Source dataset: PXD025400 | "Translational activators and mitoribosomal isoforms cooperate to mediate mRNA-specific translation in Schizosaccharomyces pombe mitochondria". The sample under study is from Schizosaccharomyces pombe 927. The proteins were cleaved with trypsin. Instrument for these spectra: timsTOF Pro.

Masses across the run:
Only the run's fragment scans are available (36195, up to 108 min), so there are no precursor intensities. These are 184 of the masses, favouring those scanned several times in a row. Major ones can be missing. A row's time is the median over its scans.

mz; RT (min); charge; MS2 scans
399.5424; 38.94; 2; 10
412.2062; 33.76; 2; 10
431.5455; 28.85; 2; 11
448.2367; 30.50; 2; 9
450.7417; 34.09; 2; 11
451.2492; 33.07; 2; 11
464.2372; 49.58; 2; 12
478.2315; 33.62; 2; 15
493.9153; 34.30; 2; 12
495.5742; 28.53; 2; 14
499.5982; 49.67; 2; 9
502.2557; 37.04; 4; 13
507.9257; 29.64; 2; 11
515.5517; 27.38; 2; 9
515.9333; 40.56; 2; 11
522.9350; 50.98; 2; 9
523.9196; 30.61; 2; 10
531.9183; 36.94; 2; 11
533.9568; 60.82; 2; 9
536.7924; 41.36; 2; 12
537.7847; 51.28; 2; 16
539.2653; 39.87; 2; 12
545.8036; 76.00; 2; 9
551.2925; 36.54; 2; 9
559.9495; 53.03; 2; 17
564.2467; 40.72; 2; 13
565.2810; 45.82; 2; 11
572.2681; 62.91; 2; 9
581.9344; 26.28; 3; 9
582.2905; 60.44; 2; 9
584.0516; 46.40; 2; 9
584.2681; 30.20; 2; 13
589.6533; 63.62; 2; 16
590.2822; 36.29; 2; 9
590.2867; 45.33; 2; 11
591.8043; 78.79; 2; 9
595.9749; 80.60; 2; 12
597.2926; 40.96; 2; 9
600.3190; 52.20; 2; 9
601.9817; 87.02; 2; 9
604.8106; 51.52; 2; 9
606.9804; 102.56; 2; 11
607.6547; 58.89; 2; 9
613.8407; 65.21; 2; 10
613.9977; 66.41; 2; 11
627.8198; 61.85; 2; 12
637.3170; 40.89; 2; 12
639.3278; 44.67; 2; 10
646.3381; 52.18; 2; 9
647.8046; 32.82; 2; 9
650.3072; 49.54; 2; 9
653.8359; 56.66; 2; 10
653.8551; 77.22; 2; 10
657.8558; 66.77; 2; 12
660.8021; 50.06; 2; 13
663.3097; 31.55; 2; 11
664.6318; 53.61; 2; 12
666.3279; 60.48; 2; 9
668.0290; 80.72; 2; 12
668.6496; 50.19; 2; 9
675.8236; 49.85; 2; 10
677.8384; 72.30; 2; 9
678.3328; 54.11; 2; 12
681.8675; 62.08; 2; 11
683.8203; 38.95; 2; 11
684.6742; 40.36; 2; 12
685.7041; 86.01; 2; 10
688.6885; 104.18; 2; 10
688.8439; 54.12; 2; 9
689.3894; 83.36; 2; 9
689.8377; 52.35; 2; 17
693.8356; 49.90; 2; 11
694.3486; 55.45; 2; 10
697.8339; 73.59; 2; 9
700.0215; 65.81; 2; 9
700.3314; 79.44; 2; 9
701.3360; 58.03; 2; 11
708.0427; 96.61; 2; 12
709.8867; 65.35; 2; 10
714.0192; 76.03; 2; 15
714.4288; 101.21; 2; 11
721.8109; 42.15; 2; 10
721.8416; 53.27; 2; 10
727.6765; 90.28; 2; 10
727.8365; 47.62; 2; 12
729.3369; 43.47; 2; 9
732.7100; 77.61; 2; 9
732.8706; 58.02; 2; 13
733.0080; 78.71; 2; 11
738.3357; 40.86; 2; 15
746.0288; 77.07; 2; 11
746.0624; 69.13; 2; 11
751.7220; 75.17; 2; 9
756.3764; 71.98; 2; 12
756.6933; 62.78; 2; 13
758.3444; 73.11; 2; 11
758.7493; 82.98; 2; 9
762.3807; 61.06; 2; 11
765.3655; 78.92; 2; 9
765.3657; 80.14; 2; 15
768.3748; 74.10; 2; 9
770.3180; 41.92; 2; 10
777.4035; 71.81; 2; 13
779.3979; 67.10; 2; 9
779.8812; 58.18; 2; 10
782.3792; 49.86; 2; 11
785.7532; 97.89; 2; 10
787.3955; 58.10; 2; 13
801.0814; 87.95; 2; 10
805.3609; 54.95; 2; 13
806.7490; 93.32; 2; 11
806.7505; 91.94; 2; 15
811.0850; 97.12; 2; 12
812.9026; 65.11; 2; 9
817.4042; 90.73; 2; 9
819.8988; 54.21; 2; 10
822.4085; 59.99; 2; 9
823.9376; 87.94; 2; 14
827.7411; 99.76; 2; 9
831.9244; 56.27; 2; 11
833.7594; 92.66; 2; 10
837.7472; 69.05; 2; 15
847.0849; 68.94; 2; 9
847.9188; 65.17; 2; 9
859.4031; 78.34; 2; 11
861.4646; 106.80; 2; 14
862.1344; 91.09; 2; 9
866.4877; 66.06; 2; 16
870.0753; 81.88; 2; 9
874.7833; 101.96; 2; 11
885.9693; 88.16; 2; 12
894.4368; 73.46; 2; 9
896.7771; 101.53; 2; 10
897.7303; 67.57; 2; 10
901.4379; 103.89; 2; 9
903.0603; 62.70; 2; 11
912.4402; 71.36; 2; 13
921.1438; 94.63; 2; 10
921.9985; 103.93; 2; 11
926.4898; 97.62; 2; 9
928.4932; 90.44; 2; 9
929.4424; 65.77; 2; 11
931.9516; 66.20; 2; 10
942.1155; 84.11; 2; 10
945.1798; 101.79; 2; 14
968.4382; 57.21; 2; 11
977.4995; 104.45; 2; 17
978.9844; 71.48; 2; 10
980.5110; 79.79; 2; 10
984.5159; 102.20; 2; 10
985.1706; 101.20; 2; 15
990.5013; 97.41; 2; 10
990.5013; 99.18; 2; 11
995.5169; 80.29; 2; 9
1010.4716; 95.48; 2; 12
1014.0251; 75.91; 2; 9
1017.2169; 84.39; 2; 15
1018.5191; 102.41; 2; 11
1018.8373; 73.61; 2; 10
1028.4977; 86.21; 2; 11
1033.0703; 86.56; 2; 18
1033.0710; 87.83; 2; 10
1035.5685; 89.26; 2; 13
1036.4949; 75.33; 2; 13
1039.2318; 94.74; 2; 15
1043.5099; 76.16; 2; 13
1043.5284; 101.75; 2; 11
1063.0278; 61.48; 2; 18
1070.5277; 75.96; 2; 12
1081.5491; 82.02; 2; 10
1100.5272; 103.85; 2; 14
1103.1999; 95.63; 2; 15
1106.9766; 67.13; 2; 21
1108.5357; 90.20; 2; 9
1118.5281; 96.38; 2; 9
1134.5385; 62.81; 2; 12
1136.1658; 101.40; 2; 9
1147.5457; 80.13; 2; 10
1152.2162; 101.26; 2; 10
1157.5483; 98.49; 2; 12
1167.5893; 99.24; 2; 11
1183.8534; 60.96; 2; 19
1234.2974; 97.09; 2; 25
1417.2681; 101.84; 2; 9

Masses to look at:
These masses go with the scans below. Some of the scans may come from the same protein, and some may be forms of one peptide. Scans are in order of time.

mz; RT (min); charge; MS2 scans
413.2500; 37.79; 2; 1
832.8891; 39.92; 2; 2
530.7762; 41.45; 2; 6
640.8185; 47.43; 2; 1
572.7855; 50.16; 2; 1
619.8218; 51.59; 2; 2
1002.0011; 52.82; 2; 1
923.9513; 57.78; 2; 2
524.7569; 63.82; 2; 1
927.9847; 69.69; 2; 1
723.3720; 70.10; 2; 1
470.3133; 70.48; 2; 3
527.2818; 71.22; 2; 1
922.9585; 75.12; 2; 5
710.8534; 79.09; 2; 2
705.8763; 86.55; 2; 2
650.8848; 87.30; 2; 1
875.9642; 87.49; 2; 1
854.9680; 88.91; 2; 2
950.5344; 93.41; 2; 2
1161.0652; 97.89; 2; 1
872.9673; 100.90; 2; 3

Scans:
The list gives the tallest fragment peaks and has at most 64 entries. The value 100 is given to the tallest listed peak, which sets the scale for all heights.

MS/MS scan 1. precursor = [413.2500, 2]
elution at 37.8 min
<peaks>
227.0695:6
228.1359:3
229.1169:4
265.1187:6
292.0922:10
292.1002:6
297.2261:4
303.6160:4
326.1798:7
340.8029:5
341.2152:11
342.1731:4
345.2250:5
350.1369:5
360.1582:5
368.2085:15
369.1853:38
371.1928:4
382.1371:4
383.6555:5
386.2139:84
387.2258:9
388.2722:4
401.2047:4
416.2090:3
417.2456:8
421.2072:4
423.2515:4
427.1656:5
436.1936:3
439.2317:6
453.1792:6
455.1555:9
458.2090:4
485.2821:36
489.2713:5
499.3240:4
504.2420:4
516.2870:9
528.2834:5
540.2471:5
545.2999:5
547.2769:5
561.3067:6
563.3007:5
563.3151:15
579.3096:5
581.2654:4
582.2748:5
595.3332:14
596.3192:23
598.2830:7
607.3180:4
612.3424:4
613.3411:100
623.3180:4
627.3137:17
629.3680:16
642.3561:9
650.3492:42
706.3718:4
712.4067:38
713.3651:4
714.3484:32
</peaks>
Assignments: 386.2139 -> y4; 485.2821 -> y5; 613.3411 -> y6; 712.4067 -> y7; 341.2152 -> b3; 369.1853 -> y4-NH3; 596.3192 -> y6-NH3; 228.1359 -> VQ internal
Leading candidate: IVQVPGGR
Conf.: firm
From: Uncharacterized J domain-containing protein C2E1P5.03 (SPAC2E1P5.03, Q9P7C1)

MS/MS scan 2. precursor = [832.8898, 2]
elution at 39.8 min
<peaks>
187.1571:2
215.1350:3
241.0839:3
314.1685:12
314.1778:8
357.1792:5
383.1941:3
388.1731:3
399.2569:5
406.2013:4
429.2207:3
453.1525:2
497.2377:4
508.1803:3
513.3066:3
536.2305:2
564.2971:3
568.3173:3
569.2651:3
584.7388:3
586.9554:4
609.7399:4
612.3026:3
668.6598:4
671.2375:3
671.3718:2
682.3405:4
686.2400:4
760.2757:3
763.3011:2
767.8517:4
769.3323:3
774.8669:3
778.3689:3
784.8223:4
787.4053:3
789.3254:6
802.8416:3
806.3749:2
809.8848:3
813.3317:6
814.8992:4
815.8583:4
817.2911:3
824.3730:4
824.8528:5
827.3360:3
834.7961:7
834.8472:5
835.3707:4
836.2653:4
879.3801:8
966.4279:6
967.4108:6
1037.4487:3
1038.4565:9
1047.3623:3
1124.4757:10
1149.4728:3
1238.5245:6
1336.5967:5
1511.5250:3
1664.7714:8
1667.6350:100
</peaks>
Assignments: 406.2013 -> y4; 879.3801 -> y8; 966.4279 -> y9; 1037.4487 -> y10; 1124.4757 -> y11; 1238.5245 -> y12; 314.1685 -> b3; 682.3405 -> b7-NH3; 824.3730 -> precursor-NH3^2+; 1664.7714 -> precursor
Leading candidate: LAELNSASTNEEGSSR
Conf.: good
From: Transcription initiation factor TFIID subunit 4 (taf4, Q9P7S4)

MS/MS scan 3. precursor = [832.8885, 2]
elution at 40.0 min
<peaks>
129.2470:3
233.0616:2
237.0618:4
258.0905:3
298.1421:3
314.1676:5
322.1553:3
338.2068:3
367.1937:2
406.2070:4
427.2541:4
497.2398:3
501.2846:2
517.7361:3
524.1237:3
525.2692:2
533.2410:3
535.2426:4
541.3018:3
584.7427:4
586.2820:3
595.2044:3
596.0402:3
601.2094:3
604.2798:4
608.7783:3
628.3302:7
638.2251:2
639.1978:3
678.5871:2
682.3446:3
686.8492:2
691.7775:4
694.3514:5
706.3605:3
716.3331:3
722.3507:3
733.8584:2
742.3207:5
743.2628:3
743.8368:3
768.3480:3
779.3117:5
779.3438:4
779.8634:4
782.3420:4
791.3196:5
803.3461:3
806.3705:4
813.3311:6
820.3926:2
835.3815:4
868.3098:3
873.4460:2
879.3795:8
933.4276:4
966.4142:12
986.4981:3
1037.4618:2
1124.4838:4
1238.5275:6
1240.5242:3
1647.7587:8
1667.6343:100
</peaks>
The same precursor as scan 2 and at about the same time. Shared peaks include scan 2's b3, y4, y8, y9, y10, y11 and y12.
Assignments: 406.2070 -> y4; 535.2426 -> y5; 879.3795 -> y8; 966.4142 -> y9; 1037.4618 -> y10; 1124.4838 -> y11; 1238.5275 -> y12; 314.1676 -> b3; 427.2541 -> b4; 541.3018 -> b5; 628.3302 -> b6; 682.3446 -> b7-NH3
Leading candidate: LAELNSASTNEEGSSR
Conf.: firm
From: Transcription initiation factor TFIID subunit 4 (taf4, Q9P7S4)

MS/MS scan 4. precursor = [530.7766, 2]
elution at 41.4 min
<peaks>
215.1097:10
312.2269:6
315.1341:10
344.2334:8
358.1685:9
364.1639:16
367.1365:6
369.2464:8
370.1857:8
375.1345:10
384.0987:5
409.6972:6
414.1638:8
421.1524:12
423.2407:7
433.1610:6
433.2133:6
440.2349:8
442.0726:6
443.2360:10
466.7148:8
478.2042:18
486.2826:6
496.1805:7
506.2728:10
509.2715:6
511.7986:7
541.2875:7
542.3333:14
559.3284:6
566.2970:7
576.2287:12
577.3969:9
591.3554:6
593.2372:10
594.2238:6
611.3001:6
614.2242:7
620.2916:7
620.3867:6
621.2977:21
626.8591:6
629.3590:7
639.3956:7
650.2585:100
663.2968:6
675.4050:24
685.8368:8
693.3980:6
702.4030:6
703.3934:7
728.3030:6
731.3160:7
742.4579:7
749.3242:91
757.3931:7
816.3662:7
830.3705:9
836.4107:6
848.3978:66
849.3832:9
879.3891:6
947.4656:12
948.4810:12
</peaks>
Assignments: 364.1639 -> y3; 478.2042 -> y5; 593.2372 -> y6; 650.2585 -> y7; 749.3242 -> y8; 848.3978 -> y9; 947.4656 -> y10; 312.2269 -> b3; 731.3160 -> y8-H2O; 830.3705 -> y9-H2O
Leading candidate: LVVVGDGGC(cam)GK
Conf.: firm
From: GTP-binding protein rho4 (rho4, Q874R1)

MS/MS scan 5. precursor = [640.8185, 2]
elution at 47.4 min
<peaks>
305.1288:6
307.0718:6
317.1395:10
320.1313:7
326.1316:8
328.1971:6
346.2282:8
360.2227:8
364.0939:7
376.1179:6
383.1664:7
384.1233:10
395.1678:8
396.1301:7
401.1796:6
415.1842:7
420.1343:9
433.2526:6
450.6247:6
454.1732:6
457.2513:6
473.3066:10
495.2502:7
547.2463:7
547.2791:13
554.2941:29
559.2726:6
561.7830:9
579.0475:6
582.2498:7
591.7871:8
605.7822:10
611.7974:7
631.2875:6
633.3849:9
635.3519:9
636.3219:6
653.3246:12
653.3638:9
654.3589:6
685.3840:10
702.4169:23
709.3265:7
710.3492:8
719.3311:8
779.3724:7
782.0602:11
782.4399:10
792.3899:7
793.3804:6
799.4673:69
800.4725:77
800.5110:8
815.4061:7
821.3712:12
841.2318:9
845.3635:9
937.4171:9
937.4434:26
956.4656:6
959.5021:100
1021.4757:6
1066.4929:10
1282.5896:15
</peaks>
Assignments: 360.2227 -> y3; 473.3066 -> y4; 702.4169 -> y6; 799.4673 -> y7; 959.5021 -> y8; 561.7830 -> y9^2+; 685.3840 -> y6-NH3; 782.4399 -> y7-NH3; 554.2941 -> PQTIN internal; 653.3638 -> PQTINV internal
Leading candidate: ASYC(cam)PQTINVK
Conf.: firm
From: Putative zinc metalloproteinase C607.06c (SPAC607.06c, Q9US12)

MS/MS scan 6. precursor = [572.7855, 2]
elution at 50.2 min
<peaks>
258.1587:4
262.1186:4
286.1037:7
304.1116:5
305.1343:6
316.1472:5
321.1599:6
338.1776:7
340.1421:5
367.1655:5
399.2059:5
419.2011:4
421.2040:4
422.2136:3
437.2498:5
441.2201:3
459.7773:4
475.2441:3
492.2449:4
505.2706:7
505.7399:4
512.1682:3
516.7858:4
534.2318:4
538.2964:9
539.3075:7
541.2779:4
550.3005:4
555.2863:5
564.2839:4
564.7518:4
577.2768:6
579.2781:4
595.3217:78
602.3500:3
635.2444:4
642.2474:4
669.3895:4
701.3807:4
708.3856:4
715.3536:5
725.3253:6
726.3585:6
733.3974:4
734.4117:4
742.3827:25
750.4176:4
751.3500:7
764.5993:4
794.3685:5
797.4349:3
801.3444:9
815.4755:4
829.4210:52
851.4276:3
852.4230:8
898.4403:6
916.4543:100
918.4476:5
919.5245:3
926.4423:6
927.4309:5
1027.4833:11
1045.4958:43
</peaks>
Assignments: 338.1776 -> y2; 437.2498 -> y3; 538.2964 -> y4; 595.3217 -> y5; 742.3827 -> y6; 829.4210 -> y7; 916.4543 -> y8; 1045.4958 -> y9; 316.1472 -> b3; 321.1599 -> y2-NH3; 898.4403 -> y8-H2O; 1027.4833 -> y9-H2O; 286.1037 -> ESS-H2O internal; 304.1116 -> ESS internal; 421.2040 -> GTVY internal
Leading candidate: VESSFGTVYR
Conf.: firm
From: Putative zinc metalloproteinase C607.06c (SPAC607.06c, Q9US12)

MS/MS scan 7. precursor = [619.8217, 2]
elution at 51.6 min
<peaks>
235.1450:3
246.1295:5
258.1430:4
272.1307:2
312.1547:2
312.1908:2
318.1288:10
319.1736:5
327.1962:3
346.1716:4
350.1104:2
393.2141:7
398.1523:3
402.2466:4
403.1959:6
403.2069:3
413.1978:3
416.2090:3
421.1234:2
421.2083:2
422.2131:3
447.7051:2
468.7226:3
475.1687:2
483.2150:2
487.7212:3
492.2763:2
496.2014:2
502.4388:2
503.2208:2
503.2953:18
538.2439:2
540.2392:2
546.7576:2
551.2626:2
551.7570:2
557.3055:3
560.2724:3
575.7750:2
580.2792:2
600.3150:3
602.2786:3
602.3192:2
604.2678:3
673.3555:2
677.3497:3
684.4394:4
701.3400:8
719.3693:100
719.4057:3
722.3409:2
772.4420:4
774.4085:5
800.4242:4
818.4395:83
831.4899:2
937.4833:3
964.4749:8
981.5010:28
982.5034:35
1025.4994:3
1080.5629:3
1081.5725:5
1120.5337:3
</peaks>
Assignments: 402.2466 -> y3; 503.2953 -> y4; 719.3693 -> y6; 818.4395 -> y7; 981.5010 -> y8; 1080.5629 -> y9; 258.1430 -> b3; 421.2083 -> b4; 600.3150 -> y5-H2O; 800.4242 -> y7-H2O; 964.4749 -> y8-NH3; 403.1959 -> b4-H2O; 393.2141 -> a4; 318.1288 -> TDT internal
Leading candidate: SAVYVTDTINR
Conf.: firm
From: Large ribosomal subunit protein uL3m (mrpl9, Q9P6P6)

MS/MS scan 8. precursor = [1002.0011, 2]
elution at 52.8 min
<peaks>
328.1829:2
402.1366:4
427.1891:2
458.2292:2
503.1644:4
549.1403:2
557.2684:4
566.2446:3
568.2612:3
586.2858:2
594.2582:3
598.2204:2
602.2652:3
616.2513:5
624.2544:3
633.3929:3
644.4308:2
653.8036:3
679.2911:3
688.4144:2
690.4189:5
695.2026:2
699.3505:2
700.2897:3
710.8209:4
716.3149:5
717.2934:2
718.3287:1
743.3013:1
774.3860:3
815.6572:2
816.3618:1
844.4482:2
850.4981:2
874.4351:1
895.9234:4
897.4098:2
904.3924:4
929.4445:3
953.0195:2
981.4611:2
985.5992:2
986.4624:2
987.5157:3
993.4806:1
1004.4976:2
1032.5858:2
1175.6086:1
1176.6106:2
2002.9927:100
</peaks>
Assignments: 688.4144 -> y6; 987.5157 -> y9; 1175.6086 -> y11; 895.9234 -> y16^2+; 328.1829 -> b3; 929.4445 -> b8; 568.2612 -> b5-H2O; 993.4806 -> precursor-NH3^2+; 2002.9927 -> precursor
Leading candidate: IVDEEEITSPSDGSLQKR
Conf.: good
From: Protein transport protein sec20 (sec20, O42852)

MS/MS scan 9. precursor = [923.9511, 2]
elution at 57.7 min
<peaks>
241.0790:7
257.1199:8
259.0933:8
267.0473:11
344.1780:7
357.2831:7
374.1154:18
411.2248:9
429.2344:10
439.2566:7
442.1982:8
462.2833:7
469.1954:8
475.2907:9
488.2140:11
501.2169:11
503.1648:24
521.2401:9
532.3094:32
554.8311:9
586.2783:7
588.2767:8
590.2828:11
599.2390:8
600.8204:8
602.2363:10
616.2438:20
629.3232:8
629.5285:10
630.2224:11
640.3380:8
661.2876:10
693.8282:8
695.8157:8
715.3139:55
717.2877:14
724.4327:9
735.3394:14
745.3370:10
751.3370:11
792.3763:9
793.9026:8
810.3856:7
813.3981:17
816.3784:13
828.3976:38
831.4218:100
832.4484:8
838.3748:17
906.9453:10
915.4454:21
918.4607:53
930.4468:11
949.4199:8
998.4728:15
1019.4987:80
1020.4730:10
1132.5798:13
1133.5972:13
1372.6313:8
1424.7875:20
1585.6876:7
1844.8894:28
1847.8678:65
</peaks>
Compared with scan 8, this peptide measures about 156.10 Da lighter. Moved by the same mass: that scan's y6 to 532.3094 (y5 here), y9 to 831.4218 (y8 here), y11 to 1019.4987 (y10 here).
Assignments: 475.2907 -> y4; 532.3094 -> y5; 831.4218 -> y8; 918.4607 -> y9; 1019.4987 -> y10; 1132.5798 -> y11; 586.2783 -> b5; 715.3139 -> b6; 828.3976 -> b7; 1372.6313 -> b13; 629.3232 -> y6-H2O; 813.3981 -> y8-H2O; 810.3856 -> b7-H2O; 998.4728 -> b9-H2O; 915.4454 -> precursor-NH3^2+; 259.0933 -> EE internal; 501.2169 -> EEEI internal; 503.1648 -> DEEE internal
Leading candidate: IVDEEEITSPSDGSLQK
Conf.: good
From: Protein transport protein sec20 (sec20, O42852)

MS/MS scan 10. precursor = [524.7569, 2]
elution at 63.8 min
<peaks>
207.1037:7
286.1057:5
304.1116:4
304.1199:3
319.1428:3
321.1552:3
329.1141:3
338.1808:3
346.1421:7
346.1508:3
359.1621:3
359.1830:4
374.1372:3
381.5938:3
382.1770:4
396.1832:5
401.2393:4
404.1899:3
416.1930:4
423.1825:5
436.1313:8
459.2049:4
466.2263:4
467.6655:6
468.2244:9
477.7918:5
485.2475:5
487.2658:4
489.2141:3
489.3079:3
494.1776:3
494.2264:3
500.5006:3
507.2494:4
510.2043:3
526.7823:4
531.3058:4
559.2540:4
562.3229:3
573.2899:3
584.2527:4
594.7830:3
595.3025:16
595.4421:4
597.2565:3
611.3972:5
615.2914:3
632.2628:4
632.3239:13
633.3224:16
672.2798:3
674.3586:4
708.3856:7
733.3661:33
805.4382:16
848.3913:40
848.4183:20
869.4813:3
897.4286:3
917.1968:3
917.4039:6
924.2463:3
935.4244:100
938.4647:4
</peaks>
Assignments: 338.1808 -> y2; 485.2475 -> y3; 632.3239 -> y4; 733.3661 -> y5; 848.3913 -> y6; 935.4244 -> y7; 468.2244 -> y7^2+; 321.1552 -> y2-NH3; 615.2914 -> y4-NH3; 416.1930 -> y6-NH3^2+; 917.4039 -> y7-H2O; 459.2049 -> y7-H2O^2+; 286.1057 -> SDT-H2O internal; 304.1116 -> SDT internal; 559.2540 -> TFFY internal
Leading candidate: ISDTFFYR
Conf.: firm
From: Uncharacterized J domain-containing protein C2E1P5.03 (SPAC2E1P5.03, Q9P7C1)

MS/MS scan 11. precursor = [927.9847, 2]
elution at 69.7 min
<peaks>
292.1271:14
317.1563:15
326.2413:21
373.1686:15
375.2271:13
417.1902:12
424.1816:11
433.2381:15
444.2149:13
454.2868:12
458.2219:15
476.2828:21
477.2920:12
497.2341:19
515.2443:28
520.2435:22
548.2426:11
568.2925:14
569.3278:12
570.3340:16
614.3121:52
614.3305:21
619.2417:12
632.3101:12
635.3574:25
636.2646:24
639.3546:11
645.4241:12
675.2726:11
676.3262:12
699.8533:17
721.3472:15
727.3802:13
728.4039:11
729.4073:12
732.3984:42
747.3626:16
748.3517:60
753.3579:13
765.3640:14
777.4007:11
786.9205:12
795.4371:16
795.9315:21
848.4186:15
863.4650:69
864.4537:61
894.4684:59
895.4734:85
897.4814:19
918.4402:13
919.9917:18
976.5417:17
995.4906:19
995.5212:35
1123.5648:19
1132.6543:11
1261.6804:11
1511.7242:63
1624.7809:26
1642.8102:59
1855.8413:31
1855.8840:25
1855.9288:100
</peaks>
Assignments: 476.2828 -> y4; 894.4684 -> y8; 995.5212 -> y9; 1123.5648 -> y10; 765.3640 -> y13^2+; 1642.8102 -> y14; 326.2413 -> b3; 569.3278 -> b5; 732.3984 -> b6; 1511.7242 -> y13-H2O; 1624.7809 -> y14-H2O; 520.2435 -> IQDY internal
Leading candidate: IVIQDYQTPYGTTLSR
Conf.: good
From: Translation initiation factor eIF2B subunit delta (tif224, Q09924)

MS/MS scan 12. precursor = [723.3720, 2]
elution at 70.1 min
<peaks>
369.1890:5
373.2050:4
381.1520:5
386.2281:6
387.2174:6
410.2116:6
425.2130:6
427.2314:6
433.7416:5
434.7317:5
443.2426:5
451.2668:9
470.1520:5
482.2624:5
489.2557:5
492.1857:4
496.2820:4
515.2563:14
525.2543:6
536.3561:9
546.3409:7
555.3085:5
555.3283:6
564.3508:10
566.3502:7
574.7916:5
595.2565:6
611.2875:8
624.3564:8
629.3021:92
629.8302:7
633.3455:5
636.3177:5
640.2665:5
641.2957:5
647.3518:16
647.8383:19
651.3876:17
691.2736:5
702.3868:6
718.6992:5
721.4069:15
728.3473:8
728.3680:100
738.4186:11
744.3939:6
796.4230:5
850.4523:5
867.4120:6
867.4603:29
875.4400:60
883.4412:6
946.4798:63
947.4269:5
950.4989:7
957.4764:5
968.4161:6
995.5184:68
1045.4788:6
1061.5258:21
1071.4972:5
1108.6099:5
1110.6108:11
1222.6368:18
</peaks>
Assignments: no assignments
Leading candidate: unidentified
Seems to contain ions of: LIHSLSSEQLNAFVNENPR, charge 3, m/z 723.37; its peaks: 451.2668 -> b4; 515.2563 -> y4; 564.3508 -> b5; 629.3021 -> y5; 728.3680 -> y6; 738.4186 -> b7; 867.4603 -> b8; 875.4400 -> y7; 946.4798 -> y8; 995.5184 -> b9; 1222.6368 -> b11

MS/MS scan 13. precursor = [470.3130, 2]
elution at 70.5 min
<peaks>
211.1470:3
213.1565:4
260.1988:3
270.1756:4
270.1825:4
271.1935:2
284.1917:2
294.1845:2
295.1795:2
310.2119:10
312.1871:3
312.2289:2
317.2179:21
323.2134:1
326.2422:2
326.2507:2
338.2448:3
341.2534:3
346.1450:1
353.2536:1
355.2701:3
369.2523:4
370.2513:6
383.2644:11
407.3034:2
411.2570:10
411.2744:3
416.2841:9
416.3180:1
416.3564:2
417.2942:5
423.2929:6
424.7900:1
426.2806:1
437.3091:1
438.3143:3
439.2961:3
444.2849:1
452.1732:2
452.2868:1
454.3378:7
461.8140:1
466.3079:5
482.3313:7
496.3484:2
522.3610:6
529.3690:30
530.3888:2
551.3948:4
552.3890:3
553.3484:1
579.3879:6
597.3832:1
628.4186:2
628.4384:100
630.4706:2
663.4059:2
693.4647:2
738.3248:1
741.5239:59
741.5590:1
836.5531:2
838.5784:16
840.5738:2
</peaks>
Assignments: 260.1988 -> y2; 317.2179 -> y3; 416.2841 -> y4; 529.3690 -> y5; 628.4384 -> y6; 741.5239 -> y7; 838.5784 -> y8; 312.1871 -> b3; 411.2570 -> b4; 411.2744 -> y8-NH3^2+; 294.1845 -> b3-H2O; 284.1917 -> a3; 383.2644 -> a4; 270.1825 -> LVG internal; 310.2119 -> PIV internal; 312.2289 -> VLV internal; 326.2422 -> IVL internal; 369.2523 -> VLVG internal; 423.2929 -> PIVL internal; 522.3610 -> PIVLV internal; 579.3879 -> PIVLVG internal
Leading candidate: TPIVLVGLK
Conf.: firm
From: GTP-binding protein rho4 (rho4, Q874R1)

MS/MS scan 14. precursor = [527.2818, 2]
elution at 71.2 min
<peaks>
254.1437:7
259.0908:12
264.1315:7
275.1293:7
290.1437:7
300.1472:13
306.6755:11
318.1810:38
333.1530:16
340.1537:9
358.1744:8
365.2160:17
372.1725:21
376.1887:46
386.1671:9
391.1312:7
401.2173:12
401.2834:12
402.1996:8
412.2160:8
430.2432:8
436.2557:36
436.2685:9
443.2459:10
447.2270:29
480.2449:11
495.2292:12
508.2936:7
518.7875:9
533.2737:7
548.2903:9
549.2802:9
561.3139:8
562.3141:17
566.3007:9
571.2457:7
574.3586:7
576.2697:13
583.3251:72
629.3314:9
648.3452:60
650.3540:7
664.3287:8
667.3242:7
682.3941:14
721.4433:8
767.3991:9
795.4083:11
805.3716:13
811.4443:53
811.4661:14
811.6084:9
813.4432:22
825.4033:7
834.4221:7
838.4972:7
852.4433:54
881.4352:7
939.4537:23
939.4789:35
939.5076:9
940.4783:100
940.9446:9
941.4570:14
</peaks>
Assignments: 365.2160 -> y3; 436.2557 -> y4; 583.3251 -> y5; 682.3941 -> y6; 811.4443 -> y7; 940.4783 -> y8; 372.1725 -> b3; 566.3007 -> y5-NH3; 318.1810 -> VFA internal; 358.1744 -> EVF-H2O internal; 376.1887 -> EVF internal; 447.2270 -> EVFA internal
Leading candidate: LEEVFAFAK
Conf.: firm
From: Conserved oligomeric Golgi complex subunit 4 (cog4, O74990)

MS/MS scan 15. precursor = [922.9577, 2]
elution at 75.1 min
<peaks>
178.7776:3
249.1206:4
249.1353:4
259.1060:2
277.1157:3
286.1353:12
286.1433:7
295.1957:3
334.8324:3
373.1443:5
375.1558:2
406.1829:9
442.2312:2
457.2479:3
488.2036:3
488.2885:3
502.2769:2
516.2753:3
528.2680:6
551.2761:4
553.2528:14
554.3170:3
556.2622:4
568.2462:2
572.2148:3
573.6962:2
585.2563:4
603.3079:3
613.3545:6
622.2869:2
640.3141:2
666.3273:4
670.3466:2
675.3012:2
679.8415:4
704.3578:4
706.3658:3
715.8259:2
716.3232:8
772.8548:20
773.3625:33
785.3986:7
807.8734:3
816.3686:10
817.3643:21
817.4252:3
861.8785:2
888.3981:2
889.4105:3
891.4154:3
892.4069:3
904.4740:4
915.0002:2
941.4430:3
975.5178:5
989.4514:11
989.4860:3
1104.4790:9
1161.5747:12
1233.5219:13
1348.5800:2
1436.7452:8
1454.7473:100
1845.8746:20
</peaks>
Assignments: 488.2885 -> y4; 603.3079 -> y5; 704.3578 -> y6; 817.4252 -> y7; 904.4740 -> y8; 975.5178 -> y9; 1161.5747 -> y11; 1454.7473 -> y14; 277.1157 -> b2; 585.2563 -> b5; 941.4430 -> b9; 670.3466 -> y13-H2O^2+; 1436.7452 -> y14-H2O; 259.1060 -> b2-H2O; 373.1443 -> b3-H2O; 568.2462 -> b5-NH3; 666.3273 -> b6-H2O; 249.1206 -> a2
Leading candidate: EFNPPVGEASLTDAEIR
Conf.: firm
From: Putative zinc metalloproteinase C607.06c (SPAC607.06c, Q9US12)

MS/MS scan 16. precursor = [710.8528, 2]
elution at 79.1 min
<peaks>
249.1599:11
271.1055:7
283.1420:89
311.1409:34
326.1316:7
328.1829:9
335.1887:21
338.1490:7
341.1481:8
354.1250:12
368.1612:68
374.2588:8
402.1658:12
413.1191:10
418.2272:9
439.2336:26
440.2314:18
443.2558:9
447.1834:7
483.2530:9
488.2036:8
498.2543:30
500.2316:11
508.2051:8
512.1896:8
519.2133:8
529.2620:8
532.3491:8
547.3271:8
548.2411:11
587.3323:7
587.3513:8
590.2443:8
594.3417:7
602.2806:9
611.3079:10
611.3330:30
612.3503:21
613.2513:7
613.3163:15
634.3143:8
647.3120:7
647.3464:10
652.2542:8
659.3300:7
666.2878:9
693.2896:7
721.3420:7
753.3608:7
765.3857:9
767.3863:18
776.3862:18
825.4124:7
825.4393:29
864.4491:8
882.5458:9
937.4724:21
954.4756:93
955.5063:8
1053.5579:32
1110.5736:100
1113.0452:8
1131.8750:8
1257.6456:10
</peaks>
Assignments: 335.1887 -> y3; 498.2543 -> y4; 611.3330 -> y5; 825.4393 -> y7; 954.4756 -> y8; 1053.5579 -> y9; 1110.5736 -> y10; 1257.6456 -> y11; 311.1409 -> b2; 368.1612 -> b3; 693.2896 -> b6-H2O; 283.1420 -> a2
Leading candidate: YFGVEDVLYTSK
Conf.: firm
From: Protein transport protein sec20 (sec20, O42852)

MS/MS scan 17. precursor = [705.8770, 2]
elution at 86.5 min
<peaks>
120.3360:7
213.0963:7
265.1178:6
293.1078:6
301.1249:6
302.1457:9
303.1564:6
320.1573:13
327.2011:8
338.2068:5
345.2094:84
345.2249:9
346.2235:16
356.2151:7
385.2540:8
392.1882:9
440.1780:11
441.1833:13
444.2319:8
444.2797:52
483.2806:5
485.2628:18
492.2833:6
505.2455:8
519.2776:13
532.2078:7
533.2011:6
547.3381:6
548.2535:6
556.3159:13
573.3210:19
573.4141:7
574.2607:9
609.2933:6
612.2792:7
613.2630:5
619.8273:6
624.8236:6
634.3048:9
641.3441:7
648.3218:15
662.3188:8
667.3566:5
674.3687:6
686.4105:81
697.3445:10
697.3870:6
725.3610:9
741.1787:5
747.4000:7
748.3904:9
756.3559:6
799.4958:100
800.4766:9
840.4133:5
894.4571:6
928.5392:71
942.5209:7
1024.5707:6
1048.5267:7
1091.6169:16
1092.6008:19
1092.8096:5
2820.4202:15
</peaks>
Assignments: 345.2094 -> y3; 444.2797 -> y4; 573.3210 -> y5; 686.4105 -> y6; 799.4958 -> y7; 928.5392 -> y8; 1091.6169 -> y9; 619.8273 -> y10^2+; 320.1573 -> b3; 725.3610 -> b6; 327.2011 -> y3-H2O; 302.1457 -> b3-H2O; 1048.5267 -> b9-H2O; 338.2068 -> ELL-H2O internal; 356.2151 -> ELL internal; 440.1780 -> FYE internal; 485.2628 -> ELLE internal; 519.2776 -> YELL internal
Leading candidate: ATFYELLEVPTK
Conf.: firm
From: Uncharacterized J domain-containing protein C2E1P5.03 (SPAC2E1P5.03, Q9P7C1)

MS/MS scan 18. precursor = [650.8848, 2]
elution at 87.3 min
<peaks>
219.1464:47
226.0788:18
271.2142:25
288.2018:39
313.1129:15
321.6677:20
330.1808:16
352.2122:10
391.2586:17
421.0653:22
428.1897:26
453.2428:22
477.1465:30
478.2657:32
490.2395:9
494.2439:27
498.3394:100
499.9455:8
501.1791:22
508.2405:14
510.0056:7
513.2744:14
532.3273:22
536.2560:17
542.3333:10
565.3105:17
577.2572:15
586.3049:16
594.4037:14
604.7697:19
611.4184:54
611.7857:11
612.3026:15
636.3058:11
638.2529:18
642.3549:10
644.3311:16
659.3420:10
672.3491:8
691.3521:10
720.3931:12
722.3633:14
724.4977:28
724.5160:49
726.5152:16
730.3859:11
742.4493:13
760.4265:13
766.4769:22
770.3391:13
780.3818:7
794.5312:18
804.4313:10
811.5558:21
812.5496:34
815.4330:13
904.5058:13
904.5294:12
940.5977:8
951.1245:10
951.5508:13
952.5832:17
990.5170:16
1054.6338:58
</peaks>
Assignments: 288.2018 -> y2; 498.3394 -> y4; 611.4184 -> y5; 724.5160 -> y6; 811.5558 -> y7; 940.5977 -> y8; 1054.6338 -> y9; 577.2572 -> b5; 594.4037 -> y5-NH3; 219.1464 -> a2
Leading candidate: FVNESLIPILR
Conf.: firm
From: Conserved oligomeric Golgi complex subunit 4 (cog4, O74990)

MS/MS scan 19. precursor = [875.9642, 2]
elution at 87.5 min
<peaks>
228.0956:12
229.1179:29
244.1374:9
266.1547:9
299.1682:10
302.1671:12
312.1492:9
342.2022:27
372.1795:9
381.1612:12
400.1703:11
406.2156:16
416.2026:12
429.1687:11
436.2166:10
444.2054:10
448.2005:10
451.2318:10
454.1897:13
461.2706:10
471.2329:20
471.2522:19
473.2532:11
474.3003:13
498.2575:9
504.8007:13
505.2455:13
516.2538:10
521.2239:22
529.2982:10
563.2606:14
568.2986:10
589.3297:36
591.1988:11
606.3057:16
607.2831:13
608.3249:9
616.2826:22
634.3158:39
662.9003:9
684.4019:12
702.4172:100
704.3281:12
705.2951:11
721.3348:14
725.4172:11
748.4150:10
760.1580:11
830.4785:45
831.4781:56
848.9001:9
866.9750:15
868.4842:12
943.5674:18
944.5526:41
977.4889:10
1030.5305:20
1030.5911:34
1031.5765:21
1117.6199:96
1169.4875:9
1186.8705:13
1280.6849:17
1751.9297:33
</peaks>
Assignments: 474.3003 -> y4; 589.3297 -> y5; 702.4172 -> y6; 830.4785 -> y7; 943.5674 -> y8; 1030.5911 -> y9; 1117.6199 -> y10; 1280.6849 -> y11; 229.1179 -> b2; 342.2022 -> b3; 471.2522 -> b4; 634.3158 -> b5; 721.3348 -> b6; 684.4019 -> y6-H2O; 866.9750 -> precursor-H2O^2+; 372.1795 -> ELE internal; 444.2054 -> QLDS internal
Leading candidate: VELEYSSIQLDSVLR
Conf.: firm
From: Protein transport protein sec20 (sec20, O42852)

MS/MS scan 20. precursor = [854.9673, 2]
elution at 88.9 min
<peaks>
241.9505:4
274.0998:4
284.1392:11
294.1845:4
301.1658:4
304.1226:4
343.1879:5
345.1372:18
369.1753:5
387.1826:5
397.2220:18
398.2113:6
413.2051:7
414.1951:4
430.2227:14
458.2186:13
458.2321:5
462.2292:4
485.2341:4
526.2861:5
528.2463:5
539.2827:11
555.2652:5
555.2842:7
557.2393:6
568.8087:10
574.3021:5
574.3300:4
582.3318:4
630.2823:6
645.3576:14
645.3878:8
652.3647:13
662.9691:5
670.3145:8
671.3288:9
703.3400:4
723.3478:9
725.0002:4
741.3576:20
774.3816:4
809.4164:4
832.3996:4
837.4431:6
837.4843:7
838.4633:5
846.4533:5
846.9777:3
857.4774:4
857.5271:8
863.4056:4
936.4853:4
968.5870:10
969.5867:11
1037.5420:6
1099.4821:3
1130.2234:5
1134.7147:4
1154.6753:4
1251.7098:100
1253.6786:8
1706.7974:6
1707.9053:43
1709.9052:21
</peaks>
Assignments: 574.3300 -> y5; 645.3576 -> y6; 968.5870 -> y9; 1154.6753 -> y10; 1251.7098 -> y11; 458.2186 -> b5; 555.2842 -> b6; 741.3576 -> b7; 837.4843 -> y8-H2O; 838.4633 -> y8-NH3; 723.3478 -> b7-H2O; 846.4533 -> precursor-NH3^2+; 539.2827 -> PIAQE internal; 969.5867 -> y9 13C
Leading candidate: IASGEPWLPIAQEIGK
Conf.: good
From: Protein transport protein sec20 (sec20, O42852)

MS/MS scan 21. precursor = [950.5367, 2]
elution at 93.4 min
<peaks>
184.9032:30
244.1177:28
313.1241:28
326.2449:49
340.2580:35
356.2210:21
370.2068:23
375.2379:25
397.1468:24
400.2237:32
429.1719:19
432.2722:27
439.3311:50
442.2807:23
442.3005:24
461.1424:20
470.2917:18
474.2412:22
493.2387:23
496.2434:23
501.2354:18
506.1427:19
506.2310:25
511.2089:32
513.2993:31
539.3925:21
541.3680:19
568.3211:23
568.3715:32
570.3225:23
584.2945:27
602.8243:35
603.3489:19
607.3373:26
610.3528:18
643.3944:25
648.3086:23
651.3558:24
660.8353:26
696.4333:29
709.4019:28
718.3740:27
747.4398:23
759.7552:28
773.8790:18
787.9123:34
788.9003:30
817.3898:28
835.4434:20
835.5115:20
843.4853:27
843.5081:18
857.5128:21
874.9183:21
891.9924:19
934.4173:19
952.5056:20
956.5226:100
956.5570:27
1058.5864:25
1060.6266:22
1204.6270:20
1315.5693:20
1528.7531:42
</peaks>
Assignments: 375.2379 -> y3; 956.5226 -> y8; 1204.6270 -> y10; 602.8243 -> y10^2+; 787.9123 -> y13^2+; 326.2449 -> b3; 439.3311 -> b4; 568.3715 -> b5; 696.4333 -> b6; 843.5081 -> b7; 835.4434 -> y14-H2O^2+; 891.9924 -> y15-H2O^2+; 356.2210 -> LLE internal; 474.2412 -> QFTP internal; 506.2310 -> EQFT internal
Leading candidate: VLLLEQFTPENQLSLR
Conf.: good
From: Conserved oligomeric Golgi complex subunit 4 (cog4, O74990)

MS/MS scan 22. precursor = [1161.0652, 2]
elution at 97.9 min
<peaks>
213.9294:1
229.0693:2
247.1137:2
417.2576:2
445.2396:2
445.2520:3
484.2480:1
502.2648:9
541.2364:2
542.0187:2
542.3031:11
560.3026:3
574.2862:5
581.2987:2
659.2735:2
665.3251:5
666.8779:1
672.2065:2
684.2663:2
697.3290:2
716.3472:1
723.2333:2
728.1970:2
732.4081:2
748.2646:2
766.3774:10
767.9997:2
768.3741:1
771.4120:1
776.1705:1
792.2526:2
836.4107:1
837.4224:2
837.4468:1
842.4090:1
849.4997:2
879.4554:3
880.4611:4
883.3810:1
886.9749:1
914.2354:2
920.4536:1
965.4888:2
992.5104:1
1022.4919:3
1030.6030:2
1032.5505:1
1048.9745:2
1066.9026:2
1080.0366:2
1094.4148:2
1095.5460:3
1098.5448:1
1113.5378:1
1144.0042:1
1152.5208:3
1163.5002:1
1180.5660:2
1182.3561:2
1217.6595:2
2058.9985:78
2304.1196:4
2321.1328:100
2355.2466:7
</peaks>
Assignments: 445.2396 -> y4; 502.2648 -> y5; 665.3251 -> y6; 766.3774 -> y7; 879.4554 -> y8; 1095.5460 -> y10; 2058.9985 -> y18; 560.3026 -> b5; 836.4107 -> b7; 1113.5378 -> b9; 484.2480 -> y5-H2O; 542.3031 -> b5-H2O; 2321.1328 -> precursor; 574.2862 -> PTVFE internal
Leading candidate: YVPTVFENYITDITYGPNSK
Conf.: firm
From: GTP-binding protein rho4 (rho4, Q874R1)

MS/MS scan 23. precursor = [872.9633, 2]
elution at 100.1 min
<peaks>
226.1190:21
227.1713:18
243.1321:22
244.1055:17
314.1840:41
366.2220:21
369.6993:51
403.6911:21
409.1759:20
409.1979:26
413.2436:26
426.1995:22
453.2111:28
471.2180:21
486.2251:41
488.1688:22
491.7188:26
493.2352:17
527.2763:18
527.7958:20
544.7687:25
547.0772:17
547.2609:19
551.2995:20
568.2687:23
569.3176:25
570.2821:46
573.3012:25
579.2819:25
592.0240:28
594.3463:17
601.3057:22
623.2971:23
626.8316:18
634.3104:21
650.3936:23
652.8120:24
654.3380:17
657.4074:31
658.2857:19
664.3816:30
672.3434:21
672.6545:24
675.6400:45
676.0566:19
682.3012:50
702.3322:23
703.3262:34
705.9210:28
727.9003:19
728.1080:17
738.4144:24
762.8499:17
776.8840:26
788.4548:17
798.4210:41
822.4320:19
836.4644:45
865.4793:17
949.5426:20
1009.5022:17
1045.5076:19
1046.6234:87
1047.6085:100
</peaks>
Assignments: 650.3936 -> y6; 836.4644 -> y7; 949.5426 -> y8; 1046.6234 -> y9; 471.2180 -> b5; 570.2821 -> b6; 453.2111 -> b5-H2O; 682.3012 -> b7-NH3
Leading candidate: AANVDVEPIWATIFAK
Conf.: tentative
From: Large ribosomal subunit protein P1B (rpp102, P17477) (or a close relative), if the peptide is right

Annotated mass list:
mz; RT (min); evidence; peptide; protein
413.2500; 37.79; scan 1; IVQVPGGR; SPAC2E1P5.03
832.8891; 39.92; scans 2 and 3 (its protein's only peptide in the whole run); LAELNSASTNEEGSSR; taf4 (rests on one peptide)
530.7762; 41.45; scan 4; LVVVGDGGC(cam)GK; rho4
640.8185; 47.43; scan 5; ASYC(cam)PQTINVK; SPAC607.06c
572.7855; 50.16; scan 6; VESSFGTVYR; SPAC607.06c
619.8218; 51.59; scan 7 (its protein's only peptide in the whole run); SAVYVTDTINR; mrpl9 (rests on one peptide)
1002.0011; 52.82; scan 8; IVDEEEITSPSDGSLQKR; sec20
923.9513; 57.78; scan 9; IVDEEEITSPSDGSLQK; sec20
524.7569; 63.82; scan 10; ISDTFFYR; SPAC2E1P5.03
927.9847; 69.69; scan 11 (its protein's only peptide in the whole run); IVIQDYQTPYGTTLSR; tif224 (rests on one peptide)
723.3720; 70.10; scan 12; unassigned; -
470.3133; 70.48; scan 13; TPIVLVGLK; rho4
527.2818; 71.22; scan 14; LEEVFAFAK; cog4
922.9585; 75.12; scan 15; EFNPPVGEASLTDAEIR; SPAC607.06c
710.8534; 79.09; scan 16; YFGVEDVLYTSK; sec20
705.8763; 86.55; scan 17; ATFYELLEVPTK; SPAC2E1P5.03
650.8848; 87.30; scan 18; FVNESLIPILR; cog4
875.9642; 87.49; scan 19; VELEYSSIQLDSVLR; sec20
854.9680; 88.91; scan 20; IASGEPWLPIAQEIGK; sec20
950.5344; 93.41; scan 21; VLLLEQFTPENQLSLR; cog4
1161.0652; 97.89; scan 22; YVPTVFENYITDITYGPNSK; rho4
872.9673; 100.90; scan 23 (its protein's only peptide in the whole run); AANVDVEPIWATIFAK (only a guess); rpp102 (or a close relative), if the peptide is right (rests on one peptide)

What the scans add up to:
- Scans 1, 10 and 17: 3 peptides of Uncharacterized J domain-containing protein C2E1P5.03 (SPAC2E1P5.03, Q9P7C1). These scans cover residues 39-50, 176-183 and 218-225 of its 303 residues.
- Scans 4, 13 and 22: 3 peptides of GTP-binding protein rho4 (rho4, Q874R1). These scans cover residues 17-27, 43-62 and 121-129 of its 203 residues.
- Scans 5, 6 and 15: 3 peptides of Putative zinc metalloproteinase C607.06c (SPAC607.06c, Q9US12). These scans cover residues 30-40, 417-433 and 470-479 of its 612 residues.
- Scans 8, 9, 16, 19 and 20: 5 peptides of Protein transport protein sec20 (sec20, O42852). These scans cover residues 40-54, 73-106 and 166-177 of its 226 residues.
- Scans 14, 18 and 21: 3 peptides of Conserved oligomeric Golgi complex subunit 4 (cog4, O74990). These scans cover residues 460-470, 534-542 and 622-637 of its 738 residues.